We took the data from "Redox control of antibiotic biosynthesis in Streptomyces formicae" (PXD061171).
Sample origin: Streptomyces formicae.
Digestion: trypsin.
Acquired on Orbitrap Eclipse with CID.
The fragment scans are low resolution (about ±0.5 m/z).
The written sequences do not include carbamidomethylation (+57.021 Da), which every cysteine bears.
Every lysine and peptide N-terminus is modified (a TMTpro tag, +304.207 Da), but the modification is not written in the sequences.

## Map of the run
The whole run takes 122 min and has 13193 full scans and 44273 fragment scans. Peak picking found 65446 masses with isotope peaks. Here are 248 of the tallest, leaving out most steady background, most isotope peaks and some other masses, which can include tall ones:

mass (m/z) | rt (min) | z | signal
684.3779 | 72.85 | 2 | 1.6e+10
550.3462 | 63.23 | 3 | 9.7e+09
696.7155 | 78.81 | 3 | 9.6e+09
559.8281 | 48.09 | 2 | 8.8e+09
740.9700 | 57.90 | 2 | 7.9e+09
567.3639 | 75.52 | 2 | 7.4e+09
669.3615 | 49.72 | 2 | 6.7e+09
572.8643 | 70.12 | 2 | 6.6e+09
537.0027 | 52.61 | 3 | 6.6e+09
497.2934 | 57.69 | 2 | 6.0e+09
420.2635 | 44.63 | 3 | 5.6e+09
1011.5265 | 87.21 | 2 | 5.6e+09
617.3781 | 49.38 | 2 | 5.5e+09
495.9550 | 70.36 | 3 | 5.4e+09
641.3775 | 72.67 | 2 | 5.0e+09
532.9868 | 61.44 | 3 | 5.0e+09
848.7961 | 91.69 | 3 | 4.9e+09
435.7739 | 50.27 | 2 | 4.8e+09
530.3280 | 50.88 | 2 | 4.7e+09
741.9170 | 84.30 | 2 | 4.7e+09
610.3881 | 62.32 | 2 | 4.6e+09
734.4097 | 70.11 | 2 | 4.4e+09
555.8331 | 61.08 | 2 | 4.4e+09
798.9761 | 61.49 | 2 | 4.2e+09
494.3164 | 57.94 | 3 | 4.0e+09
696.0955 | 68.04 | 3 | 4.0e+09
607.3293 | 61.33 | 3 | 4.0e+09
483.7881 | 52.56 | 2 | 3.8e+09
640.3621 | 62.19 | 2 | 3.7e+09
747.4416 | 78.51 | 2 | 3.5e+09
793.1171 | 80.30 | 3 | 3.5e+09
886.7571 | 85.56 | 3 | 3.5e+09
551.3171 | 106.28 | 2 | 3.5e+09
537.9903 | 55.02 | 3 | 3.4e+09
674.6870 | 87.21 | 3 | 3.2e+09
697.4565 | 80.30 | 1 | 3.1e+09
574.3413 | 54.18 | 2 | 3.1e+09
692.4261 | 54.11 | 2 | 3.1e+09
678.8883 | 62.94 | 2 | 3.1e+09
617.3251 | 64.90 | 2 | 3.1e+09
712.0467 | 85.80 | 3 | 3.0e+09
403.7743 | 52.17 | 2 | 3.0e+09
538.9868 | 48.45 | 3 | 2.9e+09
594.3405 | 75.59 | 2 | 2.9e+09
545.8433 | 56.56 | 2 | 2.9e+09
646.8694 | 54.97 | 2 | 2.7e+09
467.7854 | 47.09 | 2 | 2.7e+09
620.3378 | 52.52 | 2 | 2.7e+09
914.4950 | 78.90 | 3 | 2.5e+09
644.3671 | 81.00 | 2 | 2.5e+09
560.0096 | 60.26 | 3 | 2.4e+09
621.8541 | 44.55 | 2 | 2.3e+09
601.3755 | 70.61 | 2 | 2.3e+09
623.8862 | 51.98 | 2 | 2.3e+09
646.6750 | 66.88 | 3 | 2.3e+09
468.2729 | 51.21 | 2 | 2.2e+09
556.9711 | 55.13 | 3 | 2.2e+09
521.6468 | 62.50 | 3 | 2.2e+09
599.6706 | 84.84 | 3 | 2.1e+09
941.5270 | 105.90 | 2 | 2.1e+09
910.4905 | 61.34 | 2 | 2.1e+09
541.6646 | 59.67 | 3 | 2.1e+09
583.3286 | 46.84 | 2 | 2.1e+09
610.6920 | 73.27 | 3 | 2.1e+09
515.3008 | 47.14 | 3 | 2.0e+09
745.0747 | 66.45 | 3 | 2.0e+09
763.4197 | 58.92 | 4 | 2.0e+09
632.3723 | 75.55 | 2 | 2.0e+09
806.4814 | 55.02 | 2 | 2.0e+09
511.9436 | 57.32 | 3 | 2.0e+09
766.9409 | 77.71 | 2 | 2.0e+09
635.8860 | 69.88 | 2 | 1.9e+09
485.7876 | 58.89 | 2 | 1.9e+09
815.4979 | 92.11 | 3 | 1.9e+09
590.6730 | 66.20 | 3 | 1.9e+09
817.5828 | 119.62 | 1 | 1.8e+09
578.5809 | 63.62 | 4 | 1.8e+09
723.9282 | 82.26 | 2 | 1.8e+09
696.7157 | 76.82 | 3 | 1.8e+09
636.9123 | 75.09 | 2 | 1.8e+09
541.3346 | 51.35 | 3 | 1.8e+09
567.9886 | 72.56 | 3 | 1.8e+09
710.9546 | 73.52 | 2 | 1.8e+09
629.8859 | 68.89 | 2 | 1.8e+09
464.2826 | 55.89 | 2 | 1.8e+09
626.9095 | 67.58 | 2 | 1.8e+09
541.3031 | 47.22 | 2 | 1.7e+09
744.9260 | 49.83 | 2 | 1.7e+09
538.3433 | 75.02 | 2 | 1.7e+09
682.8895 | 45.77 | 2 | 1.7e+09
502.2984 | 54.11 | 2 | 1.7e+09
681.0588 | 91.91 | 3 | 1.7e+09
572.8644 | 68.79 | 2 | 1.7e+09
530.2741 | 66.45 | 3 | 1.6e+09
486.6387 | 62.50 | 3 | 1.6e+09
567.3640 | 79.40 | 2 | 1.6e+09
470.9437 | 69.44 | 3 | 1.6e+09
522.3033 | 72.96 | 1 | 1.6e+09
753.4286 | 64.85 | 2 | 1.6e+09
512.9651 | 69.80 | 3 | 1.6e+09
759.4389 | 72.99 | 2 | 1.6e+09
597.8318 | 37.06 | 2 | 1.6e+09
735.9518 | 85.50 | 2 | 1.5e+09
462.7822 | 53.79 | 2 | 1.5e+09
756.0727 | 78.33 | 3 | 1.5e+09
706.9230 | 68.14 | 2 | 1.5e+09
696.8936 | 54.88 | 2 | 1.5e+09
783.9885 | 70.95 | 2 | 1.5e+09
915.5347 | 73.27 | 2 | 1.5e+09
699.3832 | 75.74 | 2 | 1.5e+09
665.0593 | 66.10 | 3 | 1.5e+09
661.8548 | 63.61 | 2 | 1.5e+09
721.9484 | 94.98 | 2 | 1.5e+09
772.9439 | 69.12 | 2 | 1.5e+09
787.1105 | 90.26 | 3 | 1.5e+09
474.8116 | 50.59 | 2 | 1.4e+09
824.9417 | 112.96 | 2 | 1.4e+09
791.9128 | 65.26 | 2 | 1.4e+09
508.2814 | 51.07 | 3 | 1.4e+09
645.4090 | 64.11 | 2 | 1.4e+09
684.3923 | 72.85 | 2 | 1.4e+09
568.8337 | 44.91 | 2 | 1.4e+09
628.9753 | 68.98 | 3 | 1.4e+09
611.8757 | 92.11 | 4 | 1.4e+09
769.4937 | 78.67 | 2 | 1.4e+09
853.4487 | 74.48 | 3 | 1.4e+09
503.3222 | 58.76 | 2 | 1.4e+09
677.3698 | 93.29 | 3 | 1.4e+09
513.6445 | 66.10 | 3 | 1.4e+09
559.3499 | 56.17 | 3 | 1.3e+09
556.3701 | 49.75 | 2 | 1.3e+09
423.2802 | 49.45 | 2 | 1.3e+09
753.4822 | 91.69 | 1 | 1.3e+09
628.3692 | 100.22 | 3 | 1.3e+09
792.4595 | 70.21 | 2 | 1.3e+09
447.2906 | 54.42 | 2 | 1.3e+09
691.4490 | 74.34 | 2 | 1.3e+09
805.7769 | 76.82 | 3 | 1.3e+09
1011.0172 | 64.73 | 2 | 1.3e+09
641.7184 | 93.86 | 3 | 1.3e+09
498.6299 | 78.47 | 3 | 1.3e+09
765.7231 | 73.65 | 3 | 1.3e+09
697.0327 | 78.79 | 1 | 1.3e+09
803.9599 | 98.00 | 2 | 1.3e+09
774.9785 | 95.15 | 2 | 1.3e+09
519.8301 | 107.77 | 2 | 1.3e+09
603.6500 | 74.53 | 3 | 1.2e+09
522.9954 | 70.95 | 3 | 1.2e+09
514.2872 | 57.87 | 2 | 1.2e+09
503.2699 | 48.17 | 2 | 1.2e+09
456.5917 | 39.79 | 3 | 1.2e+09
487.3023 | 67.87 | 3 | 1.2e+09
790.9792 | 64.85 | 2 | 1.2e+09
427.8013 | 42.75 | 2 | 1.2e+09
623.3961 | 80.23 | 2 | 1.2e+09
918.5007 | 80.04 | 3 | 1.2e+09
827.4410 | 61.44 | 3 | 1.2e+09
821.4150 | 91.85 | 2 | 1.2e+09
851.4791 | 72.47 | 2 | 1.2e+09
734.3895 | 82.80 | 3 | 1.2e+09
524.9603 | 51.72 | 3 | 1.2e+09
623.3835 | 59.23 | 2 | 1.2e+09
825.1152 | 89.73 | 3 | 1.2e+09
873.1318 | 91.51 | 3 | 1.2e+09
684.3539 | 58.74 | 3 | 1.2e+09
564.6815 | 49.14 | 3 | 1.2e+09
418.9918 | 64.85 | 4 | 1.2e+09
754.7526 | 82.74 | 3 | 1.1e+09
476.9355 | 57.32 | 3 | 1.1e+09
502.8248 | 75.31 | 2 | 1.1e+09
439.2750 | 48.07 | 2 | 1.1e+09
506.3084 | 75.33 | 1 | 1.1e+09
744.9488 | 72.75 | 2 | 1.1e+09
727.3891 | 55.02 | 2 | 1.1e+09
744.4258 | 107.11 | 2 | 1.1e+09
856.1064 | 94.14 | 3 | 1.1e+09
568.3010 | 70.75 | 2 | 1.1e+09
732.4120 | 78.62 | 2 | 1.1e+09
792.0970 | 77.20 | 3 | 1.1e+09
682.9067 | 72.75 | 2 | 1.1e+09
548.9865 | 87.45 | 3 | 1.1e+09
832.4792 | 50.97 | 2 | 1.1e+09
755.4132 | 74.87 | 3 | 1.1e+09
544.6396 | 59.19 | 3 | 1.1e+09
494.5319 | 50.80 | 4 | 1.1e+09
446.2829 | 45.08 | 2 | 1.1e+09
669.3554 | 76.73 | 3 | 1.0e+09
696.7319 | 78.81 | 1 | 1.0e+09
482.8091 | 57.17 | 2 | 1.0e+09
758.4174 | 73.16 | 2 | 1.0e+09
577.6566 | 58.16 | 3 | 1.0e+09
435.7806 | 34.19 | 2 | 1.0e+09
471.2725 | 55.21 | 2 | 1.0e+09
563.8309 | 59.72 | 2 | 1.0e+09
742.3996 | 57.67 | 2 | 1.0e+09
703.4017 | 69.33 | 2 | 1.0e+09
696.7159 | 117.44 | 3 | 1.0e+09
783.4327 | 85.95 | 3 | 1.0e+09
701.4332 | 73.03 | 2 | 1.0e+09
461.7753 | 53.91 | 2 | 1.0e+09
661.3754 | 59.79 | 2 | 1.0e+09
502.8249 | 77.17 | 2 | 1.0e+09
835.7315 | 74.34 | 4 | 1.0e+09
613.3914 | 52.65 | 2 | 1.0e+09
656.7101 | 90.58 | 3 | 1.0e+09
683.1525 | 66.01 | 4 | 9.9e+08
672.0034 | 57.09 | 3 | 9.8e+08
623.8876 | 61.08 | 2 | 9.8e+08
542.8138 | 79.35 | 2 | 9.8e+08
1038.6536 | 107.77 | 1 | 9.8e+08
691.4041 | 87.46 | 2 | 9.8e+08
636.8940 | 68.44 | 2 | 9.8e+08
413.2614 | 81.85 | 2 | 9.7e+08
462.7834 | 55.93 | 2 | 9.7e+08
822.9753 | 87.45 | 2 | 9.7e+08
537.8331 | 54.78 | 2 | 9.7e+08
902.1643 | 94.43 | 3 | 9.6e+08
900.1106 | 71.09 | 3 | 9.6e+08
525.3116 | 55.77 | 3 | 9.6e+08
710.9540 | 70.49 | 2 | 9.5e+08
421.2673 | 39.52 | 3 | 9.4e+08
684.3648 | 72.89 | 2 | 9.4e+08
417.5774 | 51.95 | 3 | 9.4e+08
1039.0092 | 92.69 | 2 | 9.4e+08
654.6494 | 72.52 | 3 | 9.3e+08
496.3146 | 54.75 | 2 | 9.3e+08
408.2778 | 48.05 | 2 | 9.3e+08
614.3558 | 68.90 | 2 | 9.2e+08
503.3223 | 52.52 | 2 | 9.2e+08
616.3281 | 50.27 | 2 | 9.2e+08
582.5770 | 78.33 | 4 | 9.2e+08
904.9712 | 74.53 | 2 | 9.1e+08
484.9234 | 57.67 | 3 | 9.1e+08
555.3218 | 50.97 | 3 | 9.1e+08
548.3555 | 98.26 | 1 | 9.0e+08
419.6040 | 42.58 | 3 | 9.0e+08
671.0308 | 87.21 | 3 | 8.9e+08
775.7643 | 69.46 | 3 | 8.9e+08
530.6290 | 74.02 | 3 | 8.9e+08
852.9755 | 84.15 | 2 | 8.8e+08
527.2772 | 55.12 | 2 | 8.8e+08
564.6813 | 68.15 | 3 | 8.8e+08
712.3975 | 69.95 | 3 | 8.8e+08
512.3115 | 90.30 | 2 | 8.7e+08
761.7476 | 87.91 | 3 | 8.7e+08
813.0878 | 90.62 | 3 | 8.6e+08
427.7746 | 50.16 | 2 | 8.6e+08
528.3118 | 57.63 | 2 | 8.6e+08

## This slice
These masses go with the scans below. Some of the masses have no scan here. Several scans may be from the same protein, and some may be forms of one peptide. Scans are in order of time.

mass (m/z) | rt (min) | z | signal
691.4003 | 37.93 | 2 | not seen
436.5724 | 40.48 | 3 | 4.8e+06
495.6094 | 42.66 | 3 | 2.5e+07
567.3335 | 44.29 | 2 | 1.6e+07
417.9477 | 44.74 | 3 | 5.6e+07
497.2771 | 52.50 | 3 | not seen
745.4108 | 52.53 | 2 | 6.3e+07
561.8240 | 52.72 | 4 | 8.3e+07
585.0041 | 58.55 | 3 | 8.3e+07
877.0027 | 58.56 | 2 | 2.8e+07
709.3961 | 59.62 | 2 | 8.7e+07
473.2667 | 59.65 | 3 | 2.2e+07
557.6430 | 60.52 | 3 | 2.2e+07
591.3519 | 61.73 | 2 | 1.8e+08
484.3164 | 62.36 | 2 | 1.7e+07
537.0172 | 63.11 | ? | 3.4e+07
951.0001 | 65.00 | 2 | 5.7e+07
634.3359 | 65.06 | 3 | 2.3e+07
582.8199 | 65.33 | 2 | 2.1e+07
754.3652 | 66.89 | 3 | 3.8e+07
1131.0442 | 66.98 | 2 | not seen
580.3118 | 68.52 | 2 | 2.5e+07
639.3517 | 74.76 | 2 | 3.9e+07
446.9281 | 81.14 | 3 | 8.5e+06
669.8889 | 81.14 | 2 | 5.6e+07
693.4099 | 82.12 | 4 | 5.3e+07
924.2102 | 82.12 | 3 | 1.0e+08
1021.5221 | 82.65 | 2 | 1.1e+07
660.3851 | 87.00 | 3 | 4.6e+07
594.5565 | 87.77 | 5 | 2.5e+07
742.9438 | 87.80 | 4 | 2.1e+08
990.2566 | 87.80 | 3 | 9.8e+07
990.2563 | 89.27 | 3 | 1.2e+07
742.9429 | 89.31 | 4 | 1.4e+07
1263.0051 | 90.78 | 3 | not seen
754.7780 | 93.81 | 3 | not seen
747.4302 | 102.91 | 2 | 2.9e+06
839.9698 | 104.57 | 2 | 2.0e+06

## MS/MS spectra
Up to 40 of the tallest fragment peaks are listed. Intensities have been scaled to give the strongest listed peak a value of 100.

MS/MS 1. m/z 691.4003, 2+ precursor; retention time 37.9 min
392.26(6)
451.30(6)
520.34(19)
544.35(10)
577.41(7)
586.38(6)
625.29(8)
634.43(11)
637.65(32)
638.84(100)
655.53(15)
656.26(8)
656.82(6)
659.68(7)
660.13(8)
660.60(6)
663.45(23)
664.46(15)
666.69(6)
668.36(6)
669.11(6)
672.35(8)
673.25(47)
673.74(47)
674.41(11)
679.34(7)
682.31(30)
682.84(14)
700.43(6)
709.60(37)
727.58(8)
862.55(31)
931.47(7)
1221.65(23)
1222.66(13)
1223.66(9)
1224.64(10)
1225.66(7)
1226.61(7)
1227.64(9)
Putative peptide: SQPGAGEK
How sure: highly likely
Could also be: none close
Ions assigned: b1 at 392.26, y1 at 451.30, b2 at 520.34, y3 at 637.65, b4-H2O at 656.26, precursor-H2O++ at 682.31, b5-H2O at 727.58, y6 at 862.55, b7 at 931.47

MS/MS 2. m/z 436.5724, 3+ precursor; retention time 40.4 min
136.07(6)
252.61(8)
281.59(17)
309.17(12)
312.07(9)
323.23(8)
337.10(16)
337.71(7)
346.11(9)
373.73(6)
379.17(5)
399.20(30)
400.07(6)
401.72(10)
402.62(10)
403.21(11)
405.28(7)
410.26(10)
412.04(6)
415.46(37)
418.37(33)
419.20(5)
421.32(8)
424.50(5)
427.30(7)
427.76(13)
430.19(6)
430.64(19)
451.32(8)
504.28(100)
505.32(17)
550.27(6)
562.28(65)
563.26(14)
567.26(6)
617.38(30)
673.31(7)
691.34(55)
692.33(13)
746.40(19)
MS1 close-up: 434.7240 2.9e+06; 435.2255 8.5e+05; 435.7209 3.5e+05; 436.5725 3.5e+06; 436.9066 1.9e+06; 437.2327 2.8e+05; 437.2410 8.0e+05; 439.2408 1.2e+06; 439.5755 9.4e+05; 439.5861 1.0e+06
Putative peptide: QALEYSHR
How sure: almost certain
Could also be: none close
Ions assigned: Y immonium at 136.07, b2++ at 252.61, y4++ at 281.59, b3++ at 309.17, y2 at 312.07, y5-H2O++ at 337.10, y5++ at 346.11, b4++ at 373.73, y3 at 399.20, y3 iso1 at 400.07, y6++ at 402.62, a1 at 405.28, precursor-H2O+++ at 430.64, b2 at 504.28, b2 iso1 at 505.32, y4 at 562.28, y4 iso1 at 563.26, b7++ at 567.26, b3 at 617.38, y5-H2O at 673.31, y5 at 691.34, y5 iso1 at 692.33, b4 at 746.40

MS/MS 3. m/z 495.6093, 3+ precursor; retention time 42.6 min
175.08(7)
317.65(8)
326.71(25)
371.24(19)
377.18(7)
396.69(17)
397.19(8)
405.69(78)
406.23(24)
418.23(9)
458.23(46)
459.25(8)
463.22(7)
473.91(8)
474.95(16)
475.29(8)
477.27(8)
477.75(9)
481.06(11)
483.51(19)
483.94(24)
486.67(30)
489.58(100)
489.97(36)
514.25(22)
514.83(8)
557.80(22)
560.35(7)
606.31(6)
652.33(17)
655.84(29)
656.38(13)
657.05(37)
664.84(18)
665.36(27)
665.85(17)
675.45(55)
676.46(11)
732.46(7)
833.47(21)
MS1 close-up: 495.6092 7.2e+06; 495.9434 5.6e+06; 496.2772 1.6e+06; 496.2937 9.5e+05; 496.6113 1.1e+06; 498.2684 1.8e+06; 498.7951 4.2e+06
Putative peptide: RVDGTGHLATPG
How sure: almost certain
Could also be: none close
Ions assigned: y7-H2O++ at 317.65, y7++ at 326.71, y8++ at 377.18, y9-H2O++ at 396.69, y9++ at 405.69, y5 at 458.23, y5 iso1 at 459.25, y10++ at 463.22, precursor-H2O+++ at 489.58, b7++ at 514.25, b2 at 560.35, b9++ at 606.31, y7 at 652.33, b10++ at 657.05, b3 at 675.45, b3 iso1 at 676.46, b4 at 732.46, b5 at 833.47

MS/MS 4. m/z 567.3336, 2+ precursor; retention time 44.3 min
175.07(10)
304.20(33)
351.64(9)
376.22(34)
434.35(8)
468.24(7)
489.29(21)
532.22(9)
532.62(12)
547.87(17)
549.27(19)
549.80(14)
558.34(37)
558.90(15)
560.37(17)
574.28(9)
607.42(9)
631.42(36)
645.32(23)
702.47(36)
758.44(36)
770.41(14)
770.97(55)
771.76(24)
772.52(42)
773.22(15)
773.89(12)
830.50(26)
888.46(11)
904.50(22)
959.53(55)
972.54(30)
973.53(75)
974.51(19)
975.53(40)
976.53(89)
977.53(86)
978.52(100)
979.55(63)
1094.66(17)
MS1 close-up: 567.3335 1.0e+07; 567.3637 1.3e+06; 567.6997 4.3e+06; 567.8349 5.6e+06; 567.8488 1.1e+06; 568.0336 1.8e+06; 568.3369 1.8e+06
Putative peptide: ALAAAQER
How sure: almost certain
Could also be: none close
Ions assigned: y1 at 175.07, y2 at 304.20, b1 at 376.22, b2 at 489.29, precursor-H2O++ at 558.34, b3 at 560.37, y5 at 574.28, b4 at 631.42, y6 at 645.32, b5 at 702.47, y7 at 758.44, b6 at 830.50, b7 at 959.53

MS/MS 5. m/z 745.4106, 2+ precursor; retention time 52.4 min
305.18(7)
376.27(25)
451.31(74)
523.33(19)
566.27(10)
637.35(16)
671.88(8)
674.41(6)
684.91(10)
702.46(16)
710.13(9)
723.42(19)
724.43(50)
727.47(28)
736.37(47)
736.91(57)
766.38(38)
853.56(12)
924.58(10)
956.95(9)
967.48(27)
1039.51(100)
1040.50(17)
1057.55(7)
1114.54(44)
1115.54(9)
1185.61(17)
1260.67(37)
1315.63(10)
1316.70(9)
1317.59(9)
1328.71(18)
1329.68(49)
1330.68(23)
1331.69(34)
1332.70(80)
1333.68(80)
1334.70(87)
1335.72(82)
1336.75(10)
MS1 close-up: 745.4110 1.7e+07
Putative peptide: AFNEGTDK
How sure: almost certain
Could also be: none close
Ions assigned: b1 at 376.27, y1 at 451.31, b2 at 523.33, y2 at 566.27, b3 at 637.35, y4 at 724.43, precursor-H2O++ at 736.37, b4 at 766.38, y5 at 853.56, b6 at 924.58, y6 at 967.48, b7 at 1039.51, b7 iso1 at 1040.50, y7 at 1114.54, y7 iso1 at 1115.54

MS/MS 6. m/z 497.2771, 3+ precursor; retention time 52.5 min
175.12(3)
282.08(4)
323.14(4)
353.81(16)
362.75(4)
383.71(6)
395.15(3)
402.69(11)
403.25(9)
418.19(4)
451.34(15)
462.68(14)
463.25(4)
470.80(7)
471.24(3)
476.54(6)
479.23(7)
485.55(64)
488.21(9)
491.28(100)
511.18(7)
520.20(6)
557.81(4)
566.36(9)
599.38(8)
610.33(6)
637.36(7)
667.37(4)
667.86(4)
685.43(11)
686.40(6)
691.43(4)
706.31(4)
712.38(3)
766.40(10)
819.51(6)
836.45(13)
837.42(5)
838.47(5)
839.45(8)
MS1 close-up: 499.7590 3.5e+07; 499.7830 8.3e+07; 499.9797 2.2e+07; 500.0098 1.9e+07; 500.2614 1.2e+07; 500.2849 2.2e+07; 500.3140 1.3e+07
The same neutral mass as scan 5, at another charge and at about the same time. Recurring here: scan 5's b3, b4, y1 and y2.
Putative peptide: AFNEGTDK
How sure: almost certain
Could also be: none close
Ions assigned: y4-H2O++ at 353.81, y4++ at 362.75, b4++ at 383.71, b5-H2O++ at 403.25, y1 at 451.34, b6++ at 462.68, precursor-H2O+++ at 491.28, y7++ at 557.81, y2 at 566.36, b3 at 637.36, y3 at 667.37, b4 at 766.40, y5-NH3 at 836.45, y5-NH3 iso1 at 837.42

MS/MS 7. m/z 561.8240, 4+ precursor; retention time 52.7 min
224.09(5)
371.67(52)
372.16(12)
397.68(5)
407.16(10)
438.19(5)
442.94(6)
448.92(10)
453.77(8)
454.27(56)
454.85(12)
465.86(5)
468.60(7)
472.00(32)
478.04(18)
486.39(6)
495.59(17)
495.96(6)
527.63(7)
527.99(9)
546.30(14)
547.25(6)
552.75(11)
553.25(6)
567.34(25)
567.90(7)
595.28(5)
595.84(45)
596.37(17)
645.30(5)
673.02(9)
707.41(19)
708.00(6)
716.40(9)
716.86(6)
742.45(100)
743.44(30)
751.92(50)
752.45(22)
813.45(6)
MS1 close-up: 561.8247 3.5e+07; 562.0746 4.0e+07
Putative peptide: GKLPEGPGSAPVYHAR
How sure: almost certain
Could also be: none close
Ions assigned: y6++ or y11+++ at 371.67, y7++ at 407.16, b3++ at 454.27, y10++ at 527.99, y4 at 546.30, y4 iso1 at 547.25, b5++ at 567.34, b6++ at 595.84, y5 at 645.30, b8++ at 673.02, b9-H2O++ at 707.41, b9++ at 716.40, y6 at 742.45, y6 iso1 at 743.44, b10++ at 751.92, y7 at 813.45

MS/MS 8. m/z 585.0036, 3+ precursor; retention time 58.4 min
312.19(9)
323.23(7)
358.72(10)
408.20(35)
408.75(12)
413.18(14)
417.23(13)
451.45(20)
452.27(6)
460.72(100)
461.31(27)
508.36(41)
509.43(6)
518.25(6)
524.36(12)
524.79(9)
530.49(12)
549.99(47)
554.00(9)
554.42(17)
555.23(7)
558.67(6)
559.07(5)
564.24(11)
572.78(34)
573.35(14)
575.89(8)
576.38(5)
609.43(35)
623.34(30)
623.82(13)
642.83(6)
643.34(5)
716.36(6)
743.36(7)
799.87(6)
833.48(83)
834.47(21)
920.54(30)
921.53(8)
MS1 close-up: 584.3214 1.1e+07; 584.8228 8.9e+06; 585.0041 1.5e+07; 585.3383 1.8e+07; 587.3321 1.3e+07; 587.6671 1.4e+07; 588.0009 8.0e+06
Putative peptide: EQATVPDVTGK
How sure: highly likely
Could also be: none close
Ions assigned: b5-H2O++ at 408.20, b5++ at 417.23, y1 at 451.45, y1 iso1 at 452.27, y6++ at 460.72, y2 at 508.36, y2 iso1 at 509.43, b8++ at 572.78, y3 at 609.43, b9++ at 623.34, b10-H2O++ at 642.83, b4-H2O at 716.36, b5 at 833.48, b5 iso1 at 834.47, y6 at 920.54, y6 iso1 at 921.53

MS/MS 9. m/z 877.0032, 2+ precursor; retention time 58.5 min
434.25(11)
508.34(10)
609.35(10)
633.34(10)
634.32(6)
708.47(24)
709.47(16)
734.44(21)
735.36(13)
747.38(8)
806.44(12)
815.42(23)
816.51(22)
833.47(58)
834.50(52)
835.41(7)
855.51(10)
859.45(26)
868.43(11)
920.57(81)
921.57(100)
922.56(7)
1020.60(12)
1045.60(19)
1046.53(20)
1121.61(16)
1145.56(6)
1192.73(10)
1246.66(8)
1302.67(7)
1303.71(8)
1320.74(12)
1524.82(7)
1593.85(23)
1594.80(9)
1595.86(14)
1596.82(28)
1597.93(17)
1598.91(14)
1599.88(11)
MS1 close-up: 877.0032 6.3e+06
The same neutral mass as scan 8, at another charge and at about the same time. The peaks in common include scan 8's b5, y2, y3 and y6.
Putative peptide: EQATVPDVTGK
How sure: almost certain
Could also be: none close
Ions assigned: b1 at 434.25, y2 at 508.34, y3 at 609.35, b3 at 633.34, y4 at 708.47, b4 at 734.44, y5-NH3 at 806.44, b5-H2O at 815.42, b5 at 833.47, y6 at 920.57, b7 at 1045.60, b10 at 1302.67

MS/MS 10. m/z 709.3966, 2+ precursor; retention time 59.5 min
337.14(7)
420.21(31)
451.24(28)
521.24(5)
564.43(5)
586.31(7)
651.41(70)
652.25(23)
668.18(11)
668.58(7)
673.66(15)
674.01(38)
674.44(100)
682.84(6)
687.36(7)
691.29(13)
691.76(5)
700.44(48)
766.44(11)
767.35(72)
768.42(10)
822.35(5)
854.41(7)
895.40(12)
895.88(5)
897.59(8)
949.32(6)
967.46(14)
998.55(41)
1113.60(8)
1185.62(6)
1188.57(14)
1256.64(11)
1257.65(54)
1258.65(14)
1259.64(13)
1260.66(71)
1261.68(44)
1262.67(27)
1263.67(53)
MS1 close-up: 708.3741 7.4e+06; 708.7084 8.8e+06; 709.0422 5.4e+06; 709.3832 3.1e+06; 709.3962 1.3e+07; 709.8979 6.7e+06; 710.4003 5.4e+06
Putative peptide: DTMDSLK
How sure: almost certain
Could also be: none close
Ions assigned: b1 at 420.21, y1 at 451.24, b2 at 521.24, y2 at 564.43, y3 at 651.41, precursor-H2O++ at 700.44, y4 at 766.44, b4 at 767.35, b4 iso1 at 768.42, b5 at 854.41, y5 at 897.59, b6-H2O at 949.32, b6 at 967.46, y6 at 998.55

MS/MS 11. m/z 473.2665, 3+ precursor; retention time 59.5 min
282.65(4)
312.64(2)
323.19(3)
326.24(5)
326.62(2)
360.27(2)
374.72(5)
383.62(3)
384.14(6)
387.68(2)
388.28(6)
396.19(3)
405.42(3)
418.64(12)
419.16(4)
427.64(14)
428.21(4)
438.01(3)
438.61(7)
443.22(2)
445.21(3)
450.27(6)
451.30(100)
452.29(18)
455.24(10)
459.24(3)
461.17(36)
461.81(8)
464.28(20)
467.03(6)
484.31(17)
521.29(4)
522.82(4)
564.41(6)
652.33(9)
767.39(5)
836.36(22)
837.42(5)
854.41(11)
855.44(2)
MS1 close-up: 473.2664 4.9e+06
The same neutral mass as scan 10, in a different charge state and at about the same time. The peaks in common include scan 10's b2, b4, b5, y1 and y2.
Putative peptide: DTMDSLK
How sure: almost certain
Could also be: none close
Ions assigned: y3++ at 326.24, b5-H2O++ at 418.64, b5++ at 427.64, y1 at 451.30, y1 iso1 at 452.29, b6++ at 484.31, b2 at 521.29, y2 at 564.41, b3 at 652.33, b4 at 767.39, b5-H2O at 836.36, b5-H2O iso1 at 837.42, b5 at 854.41, b5 iso1 at 855.44

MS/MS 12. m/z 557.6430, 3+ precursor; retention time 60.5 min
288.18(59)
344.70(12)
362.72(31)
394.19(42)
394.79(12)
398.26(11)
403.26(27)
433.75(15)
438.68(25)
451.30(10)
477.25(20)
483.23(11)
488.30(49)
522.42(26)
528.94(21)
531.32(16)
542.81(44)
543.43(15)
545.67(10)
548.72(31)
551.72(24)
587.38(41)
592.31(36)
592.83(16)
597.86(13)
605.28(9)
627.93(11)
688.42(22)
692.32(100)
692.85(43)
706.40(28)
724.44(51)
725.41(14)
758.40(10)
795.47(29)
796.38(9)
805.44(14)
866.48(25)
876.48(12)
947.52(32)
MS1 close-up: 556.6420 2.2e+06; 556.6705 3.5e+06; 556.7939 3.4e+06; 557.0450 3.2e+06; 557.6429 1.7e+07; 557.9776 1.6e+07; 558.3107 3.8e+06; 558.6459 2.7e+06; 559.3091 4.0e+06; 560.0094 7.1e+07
Putative peptide: GDAGTVAAHVAELR
How sure: almost certain
Could also be: none close
Ions assigned: y2 at 288.18, y6++ at 362.72, y7++ at 398.26, y8++ at 433.75, b7++ at 438.68, b2 at 477.25, y9++ at 483.23, y4 at 488.30, b9++ at 542.81, precursor-H2O+++ at 551.72, y5 at 587.38, b10++ at 592.31, y12++ at 597.86, b4 at 605.28, b11++ at 627.93, b5-H2O at 688.42, b12++ at 692.32, b5 at 706.40, y6 at 724.44, y6 iso1 at 725.41, y7 at 795.47, y7 iso1 at 796.38, b6 at 805.44, y8 at 866.48, b7 at 876.48, b8 at 947.52

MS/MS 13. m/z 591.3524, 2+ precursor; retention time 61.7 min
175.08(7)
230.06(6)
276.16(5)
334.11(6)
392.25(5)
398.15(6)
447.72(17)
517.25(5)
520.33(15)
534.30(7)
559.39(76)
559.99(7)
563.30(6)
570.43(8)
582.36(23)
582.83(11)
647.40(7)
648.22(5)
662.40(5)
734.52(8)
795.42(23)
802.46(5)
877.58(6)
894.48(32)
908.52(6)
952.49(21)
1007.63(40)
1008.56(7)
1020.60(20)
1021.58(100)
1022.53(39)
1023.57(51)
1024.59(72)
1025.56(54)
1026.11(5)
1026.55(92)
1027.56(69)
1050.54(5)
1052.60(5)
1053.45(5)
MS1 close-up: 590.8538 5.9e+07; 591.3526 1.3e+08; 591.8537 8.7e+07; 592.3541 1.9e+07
Putative peptide: SQFQVLR
How sure: highly likely
Could also be: none close
Ions assigned: y1 at 175.08, b1 at 392.25, b2 at 520.33, precursor-H2O++ at 582.36, y5 at 662.40, b4 at 795.42, b5-NH3 at 877.58, b5 at 894.48, b6 at 1007.63, b6 iso1 at 1008.56

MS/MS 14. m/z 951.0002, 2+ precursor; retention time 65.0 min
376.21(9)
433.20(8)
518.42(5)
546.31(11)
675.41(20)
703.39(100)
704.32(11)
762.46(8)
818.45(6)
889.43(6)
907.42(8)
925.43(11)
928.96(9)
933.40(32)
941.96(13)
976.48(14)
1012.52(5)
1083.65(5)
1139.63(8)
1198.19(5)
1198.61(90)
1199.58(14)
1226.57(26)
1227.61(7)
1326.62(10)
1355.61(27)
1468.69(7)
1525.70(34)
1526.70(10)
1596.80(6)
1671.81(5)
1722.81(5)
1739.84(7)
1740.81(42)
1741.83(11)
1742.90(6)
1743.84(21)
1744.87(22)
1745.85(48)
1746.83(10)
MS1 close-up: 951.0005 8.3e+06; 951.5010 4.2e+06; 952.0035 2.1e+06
Putative peptide: AGIESYSADGASLTVR
How sure: almost certain
Could also be: none close
Ions assigned: b1 at 376.21, b2 at 433.20, a3 at 518.42, b3 at 546.31, b4 at 675.41, y7 at 703.39, y7 iso1 at 704.32, b5 at 762.46, y8 at 818.45, y9 at 889.43, b6-H2O at 907.42, b6 at 925.43, precursor-H2O++ at 941.96, y10 at 976.48, b7 at 1012.52, b8 at 1083.65, y11 at 1139.63, b9 at 1198.61, b9 iso1 at 1199.58, y12 at 1226.57, b11 at 1326.62, y13 at 1355.61, y14 at 1468.69, y15 at 1525.70

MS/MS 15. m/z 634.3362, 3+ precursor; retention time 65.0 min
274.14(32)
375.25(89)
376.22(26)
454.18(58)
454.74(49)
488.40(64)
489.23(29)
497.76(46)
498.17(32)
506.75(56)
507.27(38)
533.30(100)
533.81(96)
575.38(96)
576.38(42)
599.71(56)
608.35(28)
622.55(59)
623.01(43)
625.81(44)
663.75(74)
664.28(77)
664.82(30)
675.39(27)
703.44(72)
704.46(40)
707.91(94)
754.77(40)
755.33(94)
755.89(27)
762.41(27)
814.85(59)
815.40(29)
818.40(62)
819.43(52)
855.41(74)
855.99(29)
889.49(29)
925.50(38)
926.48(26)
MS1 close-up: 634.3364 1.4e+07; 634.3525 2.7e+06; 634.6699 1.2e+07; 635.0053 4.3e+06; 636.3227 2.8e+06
Same neutral mass as scan 14, at another charge and at about the same time. Recurring here: that scan's b4, b5, b6, y7, y8 and y9.
Putative peptide: AGIESYSADGASLTVR
How sure: almost certain
Could also be: none close
Ions assigned: y2 at 274.14, y3 at 375.25, y4 at 488.40, y4 iso1 at 489.23, y5 at 575.38, y5 iso1 at 576.38, b9++ at 599.71, b11++ at 664.28, b4 at 675.39, y7 at 703.44, y7 iso1 at 704.46, b5 at 762.41, b14++ at 814.85, y8 at 818.40, y9 at 889.49, b6 at 925.50, b6 iso1 at 926.48

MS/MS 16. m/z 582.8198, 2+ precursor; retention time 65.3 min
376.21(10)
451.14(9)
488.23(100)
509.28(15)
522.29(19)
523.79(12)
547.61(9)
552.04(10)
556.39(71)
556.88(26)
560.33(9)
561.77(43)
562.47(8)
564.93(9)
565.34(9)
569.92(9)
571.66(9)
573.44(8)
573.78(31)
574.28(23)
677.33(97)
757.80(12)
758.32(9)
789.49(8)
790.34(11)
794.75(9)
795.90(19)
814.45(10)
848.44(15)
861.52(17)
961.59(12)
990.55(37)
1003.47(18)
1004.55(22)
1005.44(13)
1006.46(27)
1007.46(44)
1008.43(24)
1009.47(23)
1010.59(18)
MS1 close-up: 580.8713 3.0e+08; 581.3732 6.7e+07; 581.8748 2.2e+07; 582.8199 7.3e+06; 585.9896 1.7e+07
Putative peptide: AWDLAER
How sure: highly likely
Could also be: none close
Ions assigned: b1 at 376.21, y4 at 488.23, b2 at 562.47, precursor-H2O++ at 573.78, b3 at 677.33, y6 at 789.49, b4 at 790.34, b5 at 861.52, b6 at 990.55

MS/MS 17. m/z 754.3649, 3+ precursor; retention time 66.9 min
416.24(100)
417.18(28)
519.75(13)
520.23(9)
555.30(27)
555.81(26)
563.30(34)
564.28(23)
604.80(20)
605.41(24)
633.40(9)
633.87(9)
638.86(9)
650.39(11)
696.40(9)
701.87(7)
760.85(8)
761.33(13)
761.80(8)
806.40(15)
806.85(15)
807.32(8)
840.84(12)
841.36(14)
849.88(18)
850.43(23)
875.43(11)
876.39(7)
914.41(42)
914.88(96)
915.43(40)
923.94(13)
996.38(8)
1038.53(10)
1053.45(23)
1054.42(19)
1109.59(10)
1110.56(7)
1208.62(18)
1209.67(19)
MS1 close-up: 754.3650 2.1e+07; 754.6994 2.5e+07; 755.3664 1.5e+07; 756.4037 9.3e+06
Putative peptide: TSAPDVYAVGDCASFPSGR
How sure: almost certain
Could also be: none close
Ions assigned: y4 at 416.24, y4 iso1 at 417.18, y5 at 563.30, b9++ at 604.80, y6 at 650.39, b13++ at 806.85, b14++ or y16++ at 849.88, b6 at 875.43, b6 iso1 at 876.39, b15-H2O++ at 914.41, b15++ at 923.94, y9 at 996.38, b7 at 1038.53, y10 at 1053.45, y10 iso1 at 1054.42, b8 at 1109.59, b8 iso1 at 1110.56, b9 at 1208.62

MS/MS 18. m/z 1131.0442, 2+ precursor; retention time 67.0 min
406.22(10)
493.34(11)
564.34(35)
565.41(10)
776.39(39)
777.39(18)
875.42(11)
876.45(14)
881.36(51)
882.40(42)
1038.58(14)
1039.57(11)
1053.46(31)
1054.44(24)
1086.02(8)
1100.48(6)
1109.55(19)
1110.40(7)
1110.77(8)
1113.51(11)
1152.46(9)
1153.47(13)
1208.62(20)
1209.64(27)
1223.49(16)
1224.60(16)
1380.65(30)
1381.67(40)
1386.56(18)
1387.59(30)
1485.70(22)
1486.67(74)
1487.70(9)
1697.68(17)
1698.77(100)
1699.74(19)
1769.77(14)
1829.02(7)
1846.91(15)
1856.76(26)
The same neutral mass as scan 17, at another charge and at about the same time. Shared peaks include that scan's b6, b7, b8, b9 and y10.
Putative peptide: TSAPDVYAVGDCASFPSGR
How sure: almost certain
Could also be: none close
Ions assigned: b1 at 406.22, b2 at 493.34, b3 at 564.34, b3 iso1 at 565.41, b5 at 776.39, b5 iso1 at 777.39, b6 at 875.42, y8 at 881.36, b7 at 1038.58, b7 iso1 at 1039.57, y10 at 1053.46, y10 iso1 at 1054.44, b8 at 1109.55, b8 iso1 at 1110.40, y11 at 1152.46, b9 at 1208.62, y12 at 1223.49, b11 at 1380.65, y13 at 1386.56, y14 at 1485.70, y16 at 1697.68, b14 at 1698.77, b14 iso1 at 1699.74

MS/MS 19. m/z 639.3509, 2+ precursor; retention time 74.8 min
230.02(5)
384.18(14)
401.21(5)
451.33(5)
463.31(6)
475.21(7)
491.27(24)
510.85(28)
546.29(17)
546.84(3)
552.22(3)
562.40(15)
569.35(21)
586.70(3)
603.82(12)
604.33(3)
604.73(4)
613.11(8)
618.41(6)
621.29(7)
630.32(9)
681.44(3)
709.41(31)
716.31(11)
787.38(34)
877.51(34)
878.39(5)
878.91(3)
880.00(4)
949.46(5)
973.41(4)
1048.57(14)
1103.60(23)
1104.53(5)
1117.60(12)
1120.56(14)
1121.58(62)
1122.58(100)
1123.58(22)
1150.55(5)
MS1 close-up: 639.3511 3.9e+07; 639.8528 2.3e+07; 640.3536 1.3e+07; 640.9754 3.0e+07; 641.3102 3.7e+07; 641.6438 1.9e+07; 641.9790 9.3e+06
Putative peptide: WAFPAPER
How sure: almost certain
Could also be: none close
Ions assigned: y3-NH3 at 384.18, y3 at 401.21, a1 at 463.31, b1 at 491.27, y5-NH3 at 552.22, b2 at 562.40, y5 at 569.35, precursor-H2O++ at 630.32, a3 at 681.44, b3 at 709.41, y6 at 716.31, y7 at 787.38, b5 at 877.51, b5 iso1 at 878.39, b7 at 1103.60, b7 iso1 at 1104.53

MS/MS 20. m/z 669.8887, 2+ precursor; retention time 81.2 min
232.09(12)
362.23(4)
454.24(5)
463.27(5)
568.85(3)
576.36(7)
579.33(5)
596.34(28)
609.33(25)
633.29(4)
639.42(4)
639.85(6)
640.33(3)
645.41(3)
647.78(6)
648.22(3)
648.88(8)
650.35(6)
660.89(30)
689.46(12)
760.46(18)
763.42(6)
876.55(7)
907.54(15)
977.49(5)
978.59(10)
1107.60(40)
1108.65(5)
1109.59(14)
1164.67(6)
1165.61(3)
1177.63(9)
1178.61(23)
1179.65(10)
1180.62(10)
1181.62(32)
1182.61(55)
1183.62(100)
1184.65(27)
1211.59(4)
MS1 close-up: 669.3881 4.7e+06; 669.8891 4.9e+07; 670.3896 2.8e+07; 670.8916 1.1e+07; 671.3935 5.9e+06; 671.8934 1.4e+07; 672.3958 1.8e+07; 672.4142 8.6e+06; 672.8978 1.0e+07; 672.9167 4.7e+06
Putative peptide: GTLLAFAEGR
How sure: almost certain
Could also be: none close
Ions assigned: y2 at 232.09, b1 at 362.23, b2 at 463.27, b3 at 576.36, y5 at 579.33, y6-NH3 at 633.29, y6 at 650.35, precursor-H2O++ at 660.89, b4 at 689.46, b5 at 760.46, y7 at 763.42, y8 at 876.55, b6 at 907.54, y9 at 977.49, b7 at 978.59, b8 at 1107.60, b8 iso1 at 1108.65, b9 at 1164.67, b9 iso1 at 1165.61

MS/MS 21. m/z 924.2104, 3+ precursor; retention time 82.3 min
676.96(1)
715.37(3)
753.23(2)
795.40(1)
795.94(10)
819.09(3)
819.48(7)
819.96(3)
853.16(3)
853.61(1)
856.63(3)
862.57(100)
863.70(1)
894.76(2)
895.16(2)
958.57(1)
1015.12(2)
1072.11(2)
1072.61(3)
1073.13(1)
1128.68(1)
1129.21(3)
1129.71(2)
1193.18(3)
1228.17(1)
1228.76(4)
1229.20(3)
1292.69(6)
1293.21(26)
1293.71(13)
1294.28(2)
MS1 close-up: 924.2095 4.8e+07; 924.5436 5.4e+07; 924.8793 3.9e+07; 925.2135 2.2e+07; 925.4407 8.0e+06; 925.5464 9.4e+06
Putative peptide: KKPEGIYSVIDLQAEPA
How sure: highly likely
Could also be: none close
Ions assigned: b13+++ at 795.94, b15+++ at 862.57, b15++ at 1293.21

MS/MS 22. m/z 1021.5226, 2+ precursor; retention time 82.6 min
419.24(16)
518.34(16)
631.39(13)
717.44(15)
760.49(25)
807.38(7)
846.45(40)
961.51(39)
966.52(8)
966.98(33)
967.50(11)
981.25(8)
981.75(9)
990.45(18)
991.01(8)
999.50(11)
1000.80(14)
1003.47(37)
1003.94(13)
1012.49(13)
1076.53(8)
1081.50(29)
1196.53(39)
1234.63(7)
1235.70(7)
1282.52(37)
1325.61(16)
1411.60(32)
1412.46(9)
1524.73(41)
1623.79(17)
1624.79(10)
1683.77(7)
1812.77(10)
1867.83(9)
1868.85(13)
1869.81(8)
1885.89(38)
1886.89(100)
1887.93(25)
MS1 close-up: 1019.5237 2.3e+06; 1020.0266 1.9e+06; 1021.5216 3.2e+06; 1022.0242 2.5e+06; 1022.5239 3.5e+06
Putative peptide: unidentified

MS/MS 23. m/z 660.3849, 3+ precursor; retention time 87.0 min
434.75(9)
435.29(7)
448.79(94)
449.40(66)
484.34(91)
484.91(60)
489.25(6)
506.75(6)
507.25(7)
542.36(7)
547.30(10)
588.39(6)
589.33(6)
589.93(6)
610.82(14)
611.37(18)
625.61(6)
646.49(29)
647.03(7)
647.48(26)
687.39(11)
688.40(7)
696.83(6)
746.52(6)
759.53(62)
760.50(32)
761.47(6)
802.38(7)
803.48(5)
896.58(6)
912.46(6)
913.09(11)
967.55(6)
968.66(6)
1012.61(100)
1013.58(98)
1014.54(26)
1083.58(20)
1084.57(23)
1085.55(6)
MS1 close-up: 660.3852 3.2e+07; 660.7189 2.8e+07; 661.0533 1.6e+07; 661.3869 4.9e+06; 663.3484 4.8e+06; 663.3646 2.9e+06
Putative peptide: EIVIHAPLDVVWQR
How sure: almost certain
Could also be: none close
Ions assigned: b5++ at 448.79, b6++ at 484.34, y3 at 489.25, y8++ at 507.25, y9++ at 542.36, b2 at 547.30, y4 at 588.39, y10++ at 610.82, b3 at 646.49, b9++ at 647.03, y5 at 687.39, b4 at 759.53, b4 iso1 at 760.50, y6 at 802.38, b5 at 896.58, b6 at 967.55, y8 at 1012.61, y9 at 1083.58

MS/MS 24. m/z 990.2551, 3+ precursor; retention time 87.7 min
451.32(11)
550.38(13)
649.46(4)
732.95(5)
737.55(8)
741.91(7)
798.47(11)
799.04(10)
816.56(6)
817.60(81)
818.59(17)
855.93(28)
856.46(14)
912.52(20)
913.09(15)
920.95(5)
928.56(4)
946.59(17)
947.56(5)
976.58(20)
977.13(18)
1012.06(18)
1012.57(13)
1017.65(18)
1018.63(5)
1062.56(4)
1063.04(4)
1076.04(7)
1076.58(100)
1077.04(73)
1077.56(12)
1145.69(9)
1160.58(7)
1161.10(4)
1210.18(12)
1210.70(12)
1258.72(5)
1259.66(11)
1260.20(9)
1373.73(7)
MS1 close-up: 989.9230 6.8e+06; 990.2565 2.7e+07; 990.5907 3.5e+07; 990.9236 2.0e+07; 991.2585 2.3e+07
Putative peptide: KPEGIYSVIDLQAEPAVVK
How sure: almost certain
Could also be: none close
Ions assigned: y1 at 451.32, y2 at 550.38, y3 at 649.46, b1 at 737.55, b8++ at 741.91, b9++ at 798.47, b2-H2O at 816.56, y5 at 817.60, y5 iso1 at 818.59, b10++ at 855.93, b11++ at 912.52, y6-H2O at 928.56, y6 at 946.59, y6 iso1 at 947.56, b12++ at 976.58, b13++ at 1012.06, y7 at 1017.65, y7 iso1 at 1018.63, b14++ at 1076.58, y8 at 1145.69, b16++ at 1160.58, b17++ at 1210.18, y9 at 1258.72, b18++ at 1259.66, y10 at 1373.73

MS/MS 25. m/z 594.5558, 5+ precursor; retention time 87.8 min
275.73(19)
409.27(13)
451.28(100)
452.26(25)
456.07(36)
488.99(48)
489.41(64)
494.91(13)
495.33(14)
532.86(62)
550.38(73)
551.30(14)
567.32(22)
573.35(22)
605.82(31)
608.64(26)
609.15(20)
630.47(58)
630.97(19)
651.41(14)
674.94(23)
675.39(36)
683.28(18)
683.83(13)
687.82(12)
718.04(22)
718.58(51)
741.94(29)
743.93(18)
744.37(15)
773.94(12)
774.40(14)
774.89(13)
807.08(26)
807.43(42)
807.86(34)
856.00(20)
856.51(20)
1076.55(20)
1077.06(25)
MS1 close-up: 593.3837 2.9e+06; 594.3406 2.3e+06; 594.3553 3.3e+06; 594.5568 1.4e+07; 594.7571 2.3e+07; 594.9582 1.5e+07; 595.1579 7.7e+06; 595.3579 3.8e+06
The same neutral mass as scan 24, in a different charge state and at about the same time. Shared peaks include scan 24's b8++, b10++, b14++, y1 and y2.
Putative peptide: KPEGIYSVIDLQAEPAVVK
How sure: highly likely
Could also be: none close
Ions assigned: y2++ at 275.73, y1 at 451.28, y1 iso1 at 452.26, y2 at 550.38, y2 iso1 at 551.30, b5++ at 567.32, y8++ at 573.35, y10++ at 687.82, b8++ at 741.94, y11++ at 743.93, b10++ at 856.00, b14++ at 1077.06

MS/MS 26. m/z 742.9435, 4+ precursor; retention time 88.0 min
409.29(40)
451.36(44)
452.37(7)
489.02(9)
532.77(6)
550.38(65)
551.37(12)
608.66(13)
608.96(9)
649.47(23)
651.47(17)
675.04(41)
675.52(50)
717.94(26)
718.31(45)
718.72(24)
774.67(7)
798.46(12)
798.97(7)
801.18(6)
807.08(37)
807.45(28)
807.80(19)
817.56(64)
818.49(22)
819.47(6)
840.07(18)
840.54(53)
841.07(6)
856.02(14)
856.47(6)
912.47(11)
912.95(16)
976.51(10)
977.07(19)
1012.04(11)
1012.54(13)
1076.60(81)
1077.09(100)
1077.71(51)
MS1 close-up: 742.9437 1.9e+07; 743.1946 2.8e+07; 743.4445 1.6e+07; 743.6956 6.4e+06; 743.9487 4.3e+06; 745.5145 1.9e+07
The same neutral mass as scan 24, at another charge and at about the same time. Shared peaks include scan 24's b10++, b11++, b12++, b13++, y1, y2, y3 and y5.
Putative peptide: KPEGIYSVIDLQAEPAVVK
How sure: almost certain
Could also be: none close
Ions assigned: y5++ at 409.29, y1 at 451.36, y1 iso1 at 452.37, y2 at 550.38, y2 iso1 at 551.37, y3 at 649.47, b9++ at 798.46, y5 at 817.56, y5 iso1 at 818.49, b10++ at 856.02, b11++ at 912.95, b12++ at 977.07, b13++ at 1012.54, b14++ at 1077.09

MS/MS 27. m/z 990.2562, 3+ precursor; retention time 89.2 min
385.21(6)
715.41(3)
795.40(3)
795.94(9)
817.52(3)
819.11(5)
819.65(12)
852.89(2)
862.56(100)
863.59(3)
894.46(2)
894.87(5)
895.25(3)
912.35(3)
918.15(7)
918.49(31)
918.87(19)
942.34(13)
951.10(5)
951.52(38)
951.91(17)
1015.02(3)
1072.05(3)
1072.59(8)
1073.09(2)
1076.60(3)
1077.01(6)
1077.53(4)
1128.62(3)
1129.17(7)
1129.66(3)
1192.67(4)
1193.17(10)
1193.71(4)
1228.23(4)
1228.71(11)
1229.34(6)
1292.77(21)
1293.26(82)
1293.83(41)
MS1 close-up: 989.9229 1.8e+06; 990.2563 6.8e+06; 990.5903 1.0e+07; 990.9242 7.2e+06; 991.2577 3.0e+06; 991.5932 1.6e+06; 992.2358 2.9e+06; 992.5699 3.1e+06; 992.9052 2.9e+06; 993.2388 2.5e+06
Compared with scan 21, this peptide measures about 198.14 Da heavier. Shared peaks include scan 21's b13+++, b15++ and b15+++.
Putative peptide: KKPEGIYSVIDLQAEPAVV
How sure: highly likely
Could also be: none close
Ions assigned: y4 at 385.21, b13+++ at 795.94, b14+++ at 819.65, b15+++ at 862.56, b17+++ at 918.49, b18+++ at 951.52, b11++ at 1072.05, b12++ at 1128.62, b13++ at 1193.17, b14++ at 1228.71, b15++ at 1293.26

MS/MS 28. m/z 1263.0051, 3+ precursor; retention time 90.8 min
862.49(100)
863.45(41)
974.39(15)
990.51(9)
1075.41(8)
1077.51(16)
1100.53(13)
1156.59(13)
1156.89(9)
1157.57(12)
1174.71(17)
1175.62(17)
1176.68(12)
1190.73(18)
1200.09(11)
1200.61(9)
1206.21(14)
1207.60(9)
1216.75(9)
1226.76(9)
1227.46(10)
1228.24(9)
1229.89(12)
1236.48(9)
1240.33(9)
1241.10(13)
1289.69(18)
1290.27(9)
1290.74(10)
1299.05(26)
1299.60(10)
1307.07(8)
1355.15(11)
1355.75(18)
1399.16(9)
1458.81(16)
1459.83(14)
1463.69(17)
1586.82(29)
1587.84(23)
Putative peptide: AIEDAGLTVGN(deam)IQGPQDDDALVVLSQPGAGEK
How sure: about even
Could also be: AIEDAGLTVGNIQ(deam)GPQDDDALVVLSQPGAGEK (less likely); AIEDAGLTVGNIQGPQDDDALVVLSQPGAGEK at M+1 (less likely)
The extra dalton could be deamidation or an isotope peak.
Ions assigned for the first candidate: y6 at 862.49, y6 iso1 at 863.45, y7 at 990.51, y8 at 1077.51, y19++ at 1100.53, b9 at 1174.71, y9 at 1190.73, b21++ at 1200.09, y10 at 1289.69, b23-H2O++ at 1290.27, y23++ at 1307.07, b24++ at 1355.75, y26++ or b26++ at 1463.69

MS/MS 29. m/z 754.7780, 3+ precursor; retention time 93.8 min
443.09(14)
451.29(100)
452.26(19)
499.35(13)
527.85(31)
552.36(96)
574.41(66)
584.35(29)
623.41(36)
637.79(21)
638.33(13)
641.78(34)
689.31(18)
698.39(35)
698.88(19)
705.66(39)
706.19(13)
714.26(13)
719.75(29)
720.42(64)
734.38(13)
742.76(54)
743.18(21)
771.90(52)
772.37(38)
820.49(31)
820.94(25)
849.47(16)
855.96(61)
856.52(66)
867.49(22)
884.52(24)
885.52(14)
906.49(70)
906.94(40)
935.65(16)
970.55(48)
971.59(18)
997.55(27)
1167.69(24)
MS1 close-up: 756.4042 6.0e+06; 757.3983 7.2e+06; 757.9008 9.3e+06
Putative peptide: VAVPNVIGLDIDEATK
How sure: almost certain
Could also be: none close
Ions assigned: y1 at 451.29, y1 iso1 at 452.26, b7++ at 499.35, b8++ at 527.85, y2 at 552.36, b3 at 574.41, b9++ at 584.35, y3 at 623.41, b10++ at 641.78, b11++ at 698.39, y4-H2O at 734.38, b13++ at 820.49, y5-H2O at 849.47, b14++ at 855.96, y5 at 867.49, b6 at 884.52, b6 iso1 at 885.52, b15++ at 906.49, b7 at 997.55, b9 at 1167.69

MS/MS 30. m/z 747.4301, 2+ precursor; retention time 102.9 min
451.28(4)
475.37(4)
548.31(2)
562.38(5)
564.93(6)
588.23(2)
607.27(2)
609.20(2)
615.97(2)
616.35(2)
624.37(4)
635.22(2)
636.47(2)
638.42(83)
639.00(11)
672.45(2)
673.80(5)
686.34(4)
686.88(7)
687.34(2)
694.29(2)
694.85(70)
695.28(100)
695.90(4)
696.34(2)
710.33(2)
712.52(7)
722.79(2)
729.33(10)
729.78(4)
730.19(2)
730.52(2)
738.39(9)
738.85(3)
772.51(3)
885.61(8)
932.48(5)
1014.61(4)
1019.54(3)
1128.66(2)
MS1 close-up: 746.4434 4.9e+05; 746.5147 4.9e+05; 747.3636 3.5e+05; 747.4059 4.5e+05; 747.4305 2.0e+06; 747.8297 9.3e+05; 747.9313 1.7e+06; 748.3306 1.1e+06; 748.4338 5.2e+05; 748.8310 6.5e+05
Putative peptide: AVSPLIENFLS
How sure: highly likely
Could also be: none close
Ions assigned: b2 at 475.37, b3 at 562.38, y5 at 609.20, precursor-H2O++ at 738.39, b5 at 772.51, b6 at 885.61, y8 at 932.48, b7 at 1014.61, y9 at 1019.54, b8 at 1128.66

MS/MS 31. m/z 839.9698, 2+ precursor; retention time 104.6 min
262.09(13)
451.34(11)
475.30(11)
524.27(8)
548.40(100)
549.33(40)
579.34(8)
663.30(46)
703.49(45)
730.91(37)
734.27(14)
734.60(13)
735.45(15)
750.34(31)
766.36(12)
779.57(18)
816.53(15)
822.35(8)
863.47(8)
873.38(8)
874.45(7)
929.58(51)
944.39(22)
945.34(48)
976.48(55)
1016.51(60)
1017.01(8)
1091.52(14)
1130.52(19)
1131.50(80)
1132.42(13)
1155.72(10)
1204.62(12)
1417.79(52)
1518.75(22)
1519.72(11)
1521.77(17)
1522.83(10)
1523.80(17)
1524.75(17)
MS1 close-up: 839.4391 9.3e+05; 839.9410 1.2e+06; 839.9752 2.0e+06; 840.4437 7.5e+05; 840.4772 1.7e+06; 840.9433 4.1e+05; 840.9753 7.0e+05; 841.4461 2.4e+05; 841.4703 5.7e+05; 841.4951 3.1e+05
Putative peptide: GLLDLLPEFDSR
How sure: almost certain
Could also be: none close
Ions assigned: y2 at 262.09, b2 at 475.30, y4 at 524.27, b4 at 703.49, y6 at 750.34, b5 at 816.53, y7 at 863.47, b6 at 929.58, y8 at 976.48, y9 at 1091.52, b8 at 1155.72, y10 at 1204.62, b10 at 1417.79

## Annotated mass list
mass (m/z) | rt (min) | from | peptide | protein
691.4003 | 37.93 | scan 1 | SQPGAGEK | non-specific serine/threonine protein kinase (A0A291QC80)
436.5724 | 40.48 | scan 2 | QALEYSHR | non-specific serine/threonine protein kinase (A0A291QC80)
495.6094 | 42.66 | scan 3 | RVDGTGHLATPG | Guanine deaminase (A0A291QJA6)
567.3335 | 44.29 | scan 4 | ALAAAQER | Uncharacterized protein (A0A291QBM5)
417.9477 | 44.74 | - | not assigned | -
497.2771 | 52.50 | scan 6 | AFNEGTDK | Zinc protease (A0A291QHB9)
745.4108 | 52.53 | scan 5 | AFNEGTDK | Zinc protease (A0A291QHB9)
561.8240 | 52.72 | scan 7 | GKLPEGPGSAPVYHAR | Large membrane protein (A0A291Q6P5)
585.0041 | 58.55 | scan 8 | EQATVPDVTGK | non-specific serine/threonine protein kinase (A0A291QC80)
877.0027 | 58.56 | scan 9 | EQATVPDVTGK | non-specific serine/threonine protein kinase (A0A291QC80)
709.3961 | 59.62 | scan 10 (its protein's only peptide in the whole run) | DTMDSLK | CsbD-like domain-containing protein (A0A291Q2C5) (rests on one peptide)
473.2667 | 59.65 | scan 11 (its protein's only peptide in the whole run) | DTMDSLK | CsbD-like domain-containing protein (A0A291Q2C5) (rests on one peptide)
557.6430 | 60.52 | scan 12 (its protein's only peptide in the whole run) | GDAGTVAAHVAELR | DUF2520 domain-containing protein (A0ABY3WUH2) (rests on one peptide)
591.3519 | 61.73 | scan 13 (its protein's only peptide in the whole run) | SQFQVLR | Chaperone protein DnaK (A0A291QIA0) (rests on one peptide)
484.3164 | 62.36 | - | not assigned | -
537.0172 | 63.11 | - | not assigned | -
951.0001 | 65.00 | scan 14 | AGIESYSADGASLTVR | Large membrane protein (A0A291Q6P5)
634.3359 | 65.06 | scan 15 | AGIESYSADGASLTVR | Large membrane protein (A0A291Q6P5)
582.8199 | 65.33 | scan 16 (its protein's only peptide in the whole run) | AWDLAER | N-acetyltransferase domain-containing protein (A0A291QIM7) (rests on one peptide)
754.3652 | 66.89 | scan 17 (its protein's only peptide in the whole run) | TSAPDVYAVGDCASFPSGR | Ferredoxin reductase (A0A291Q6J7) (rests on one peptide)
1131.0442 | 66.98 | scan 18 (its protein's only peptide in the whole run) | TSAPDVYAVGDCASFPSGR | Ferredoxin reductase (A0A291Q6J7) (rests on one peptide)
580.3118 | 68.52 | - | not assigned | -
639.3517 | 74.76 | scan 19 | WAFPAPER | Zinc protease (A0A291QHB9)
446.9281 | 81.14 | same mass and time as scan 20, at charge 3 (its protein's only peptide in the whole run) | GTLLAFAEGR | exo-alpha-sialidase (A0A291QJD6) (rests on one peptide)
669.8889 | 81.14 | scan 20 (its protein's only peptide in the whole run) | GTLLAFAEGR | exo-alpha-sialidase (A0A291QJD6) (rests on one peptide)
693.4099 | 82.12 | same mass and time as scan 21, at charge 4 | KKPEGIYSVIDLQAEPA | rpsF
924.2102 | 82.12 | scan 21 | KKPEGIYSVIDLQAEPA | rpsF
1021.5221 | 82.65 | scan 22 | not assigned | -
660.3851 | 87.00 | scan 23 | EIVIHAPLDVVWQR | PKS cyclase/dehydratase (A0A291QJP1)
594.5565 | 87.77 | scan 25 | KPEGIYSVIDLQAEPAVVK | rpsF
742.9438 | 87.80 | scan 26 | KPEGIYSVIDLQAEPAVVK | rpsF
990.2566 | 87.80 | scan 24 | KPEGIYSVIDLQAEPAVVK | rpsF
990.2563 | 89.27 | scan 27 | KKPEGIYSVIDLQAEPAVV | rpsF
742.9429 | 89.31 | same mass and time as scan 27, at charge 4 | KKPEGIYSVIDLQAEPAVV | rpsF
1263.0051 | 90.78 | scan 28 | AIEDAGLTVGN(deam)IQGPQDDDALVVLSQPGAGEK (uncertain) | non-specific serine/threonine protein kinase (A0A291QC80)
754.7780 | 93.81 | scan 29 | VAVPNVIGLDIDEATK | non-specific serine/threonine protein kinase (A0A291QC80)
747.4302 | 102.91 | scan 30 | AVSPLIENFLS | rpsF
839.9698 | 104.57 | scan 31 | GLLDLLPEFDSR | Uncharacterized protein (A0A291QBM5)

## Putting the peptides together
- Scans 1, 2, 8, 9, 28 and 29: 5 peptides of non-specific serine/threonine protein kinase (KY5_4098c, A0A291QC80). These scans cover residues 124-131, 443-458, 509-519 and 594-625 of its 669 residues.
- Scans 4 and 31: 2 peptides of Uncharacterized protein (KY5_3950, A0A291QBM5). These scans cover residues 54-65 and 777-784 of its 1373 residues.
- Scans 5, 6 and 19: 2 peptides of Zinc protease (KY5_5974, A0A291QHB9). These scans cover residues 21-28 and 75-82 of its 461 residues.
- Scans 7, 14 and 15: 2 peptides of Large membrane protein (KY5_2145, A0A291Q6P5). These scans cover residues 111-126 and 415-430 of its 497 residues.
- Scans 21, 24, 25, 26, 27 and 30: 4 peptides of Small ribosomal subunit protein bS6 (rpsF, A0ABY3WY54). These scans cover residues 18-28 and 54-73 of its 96 residues.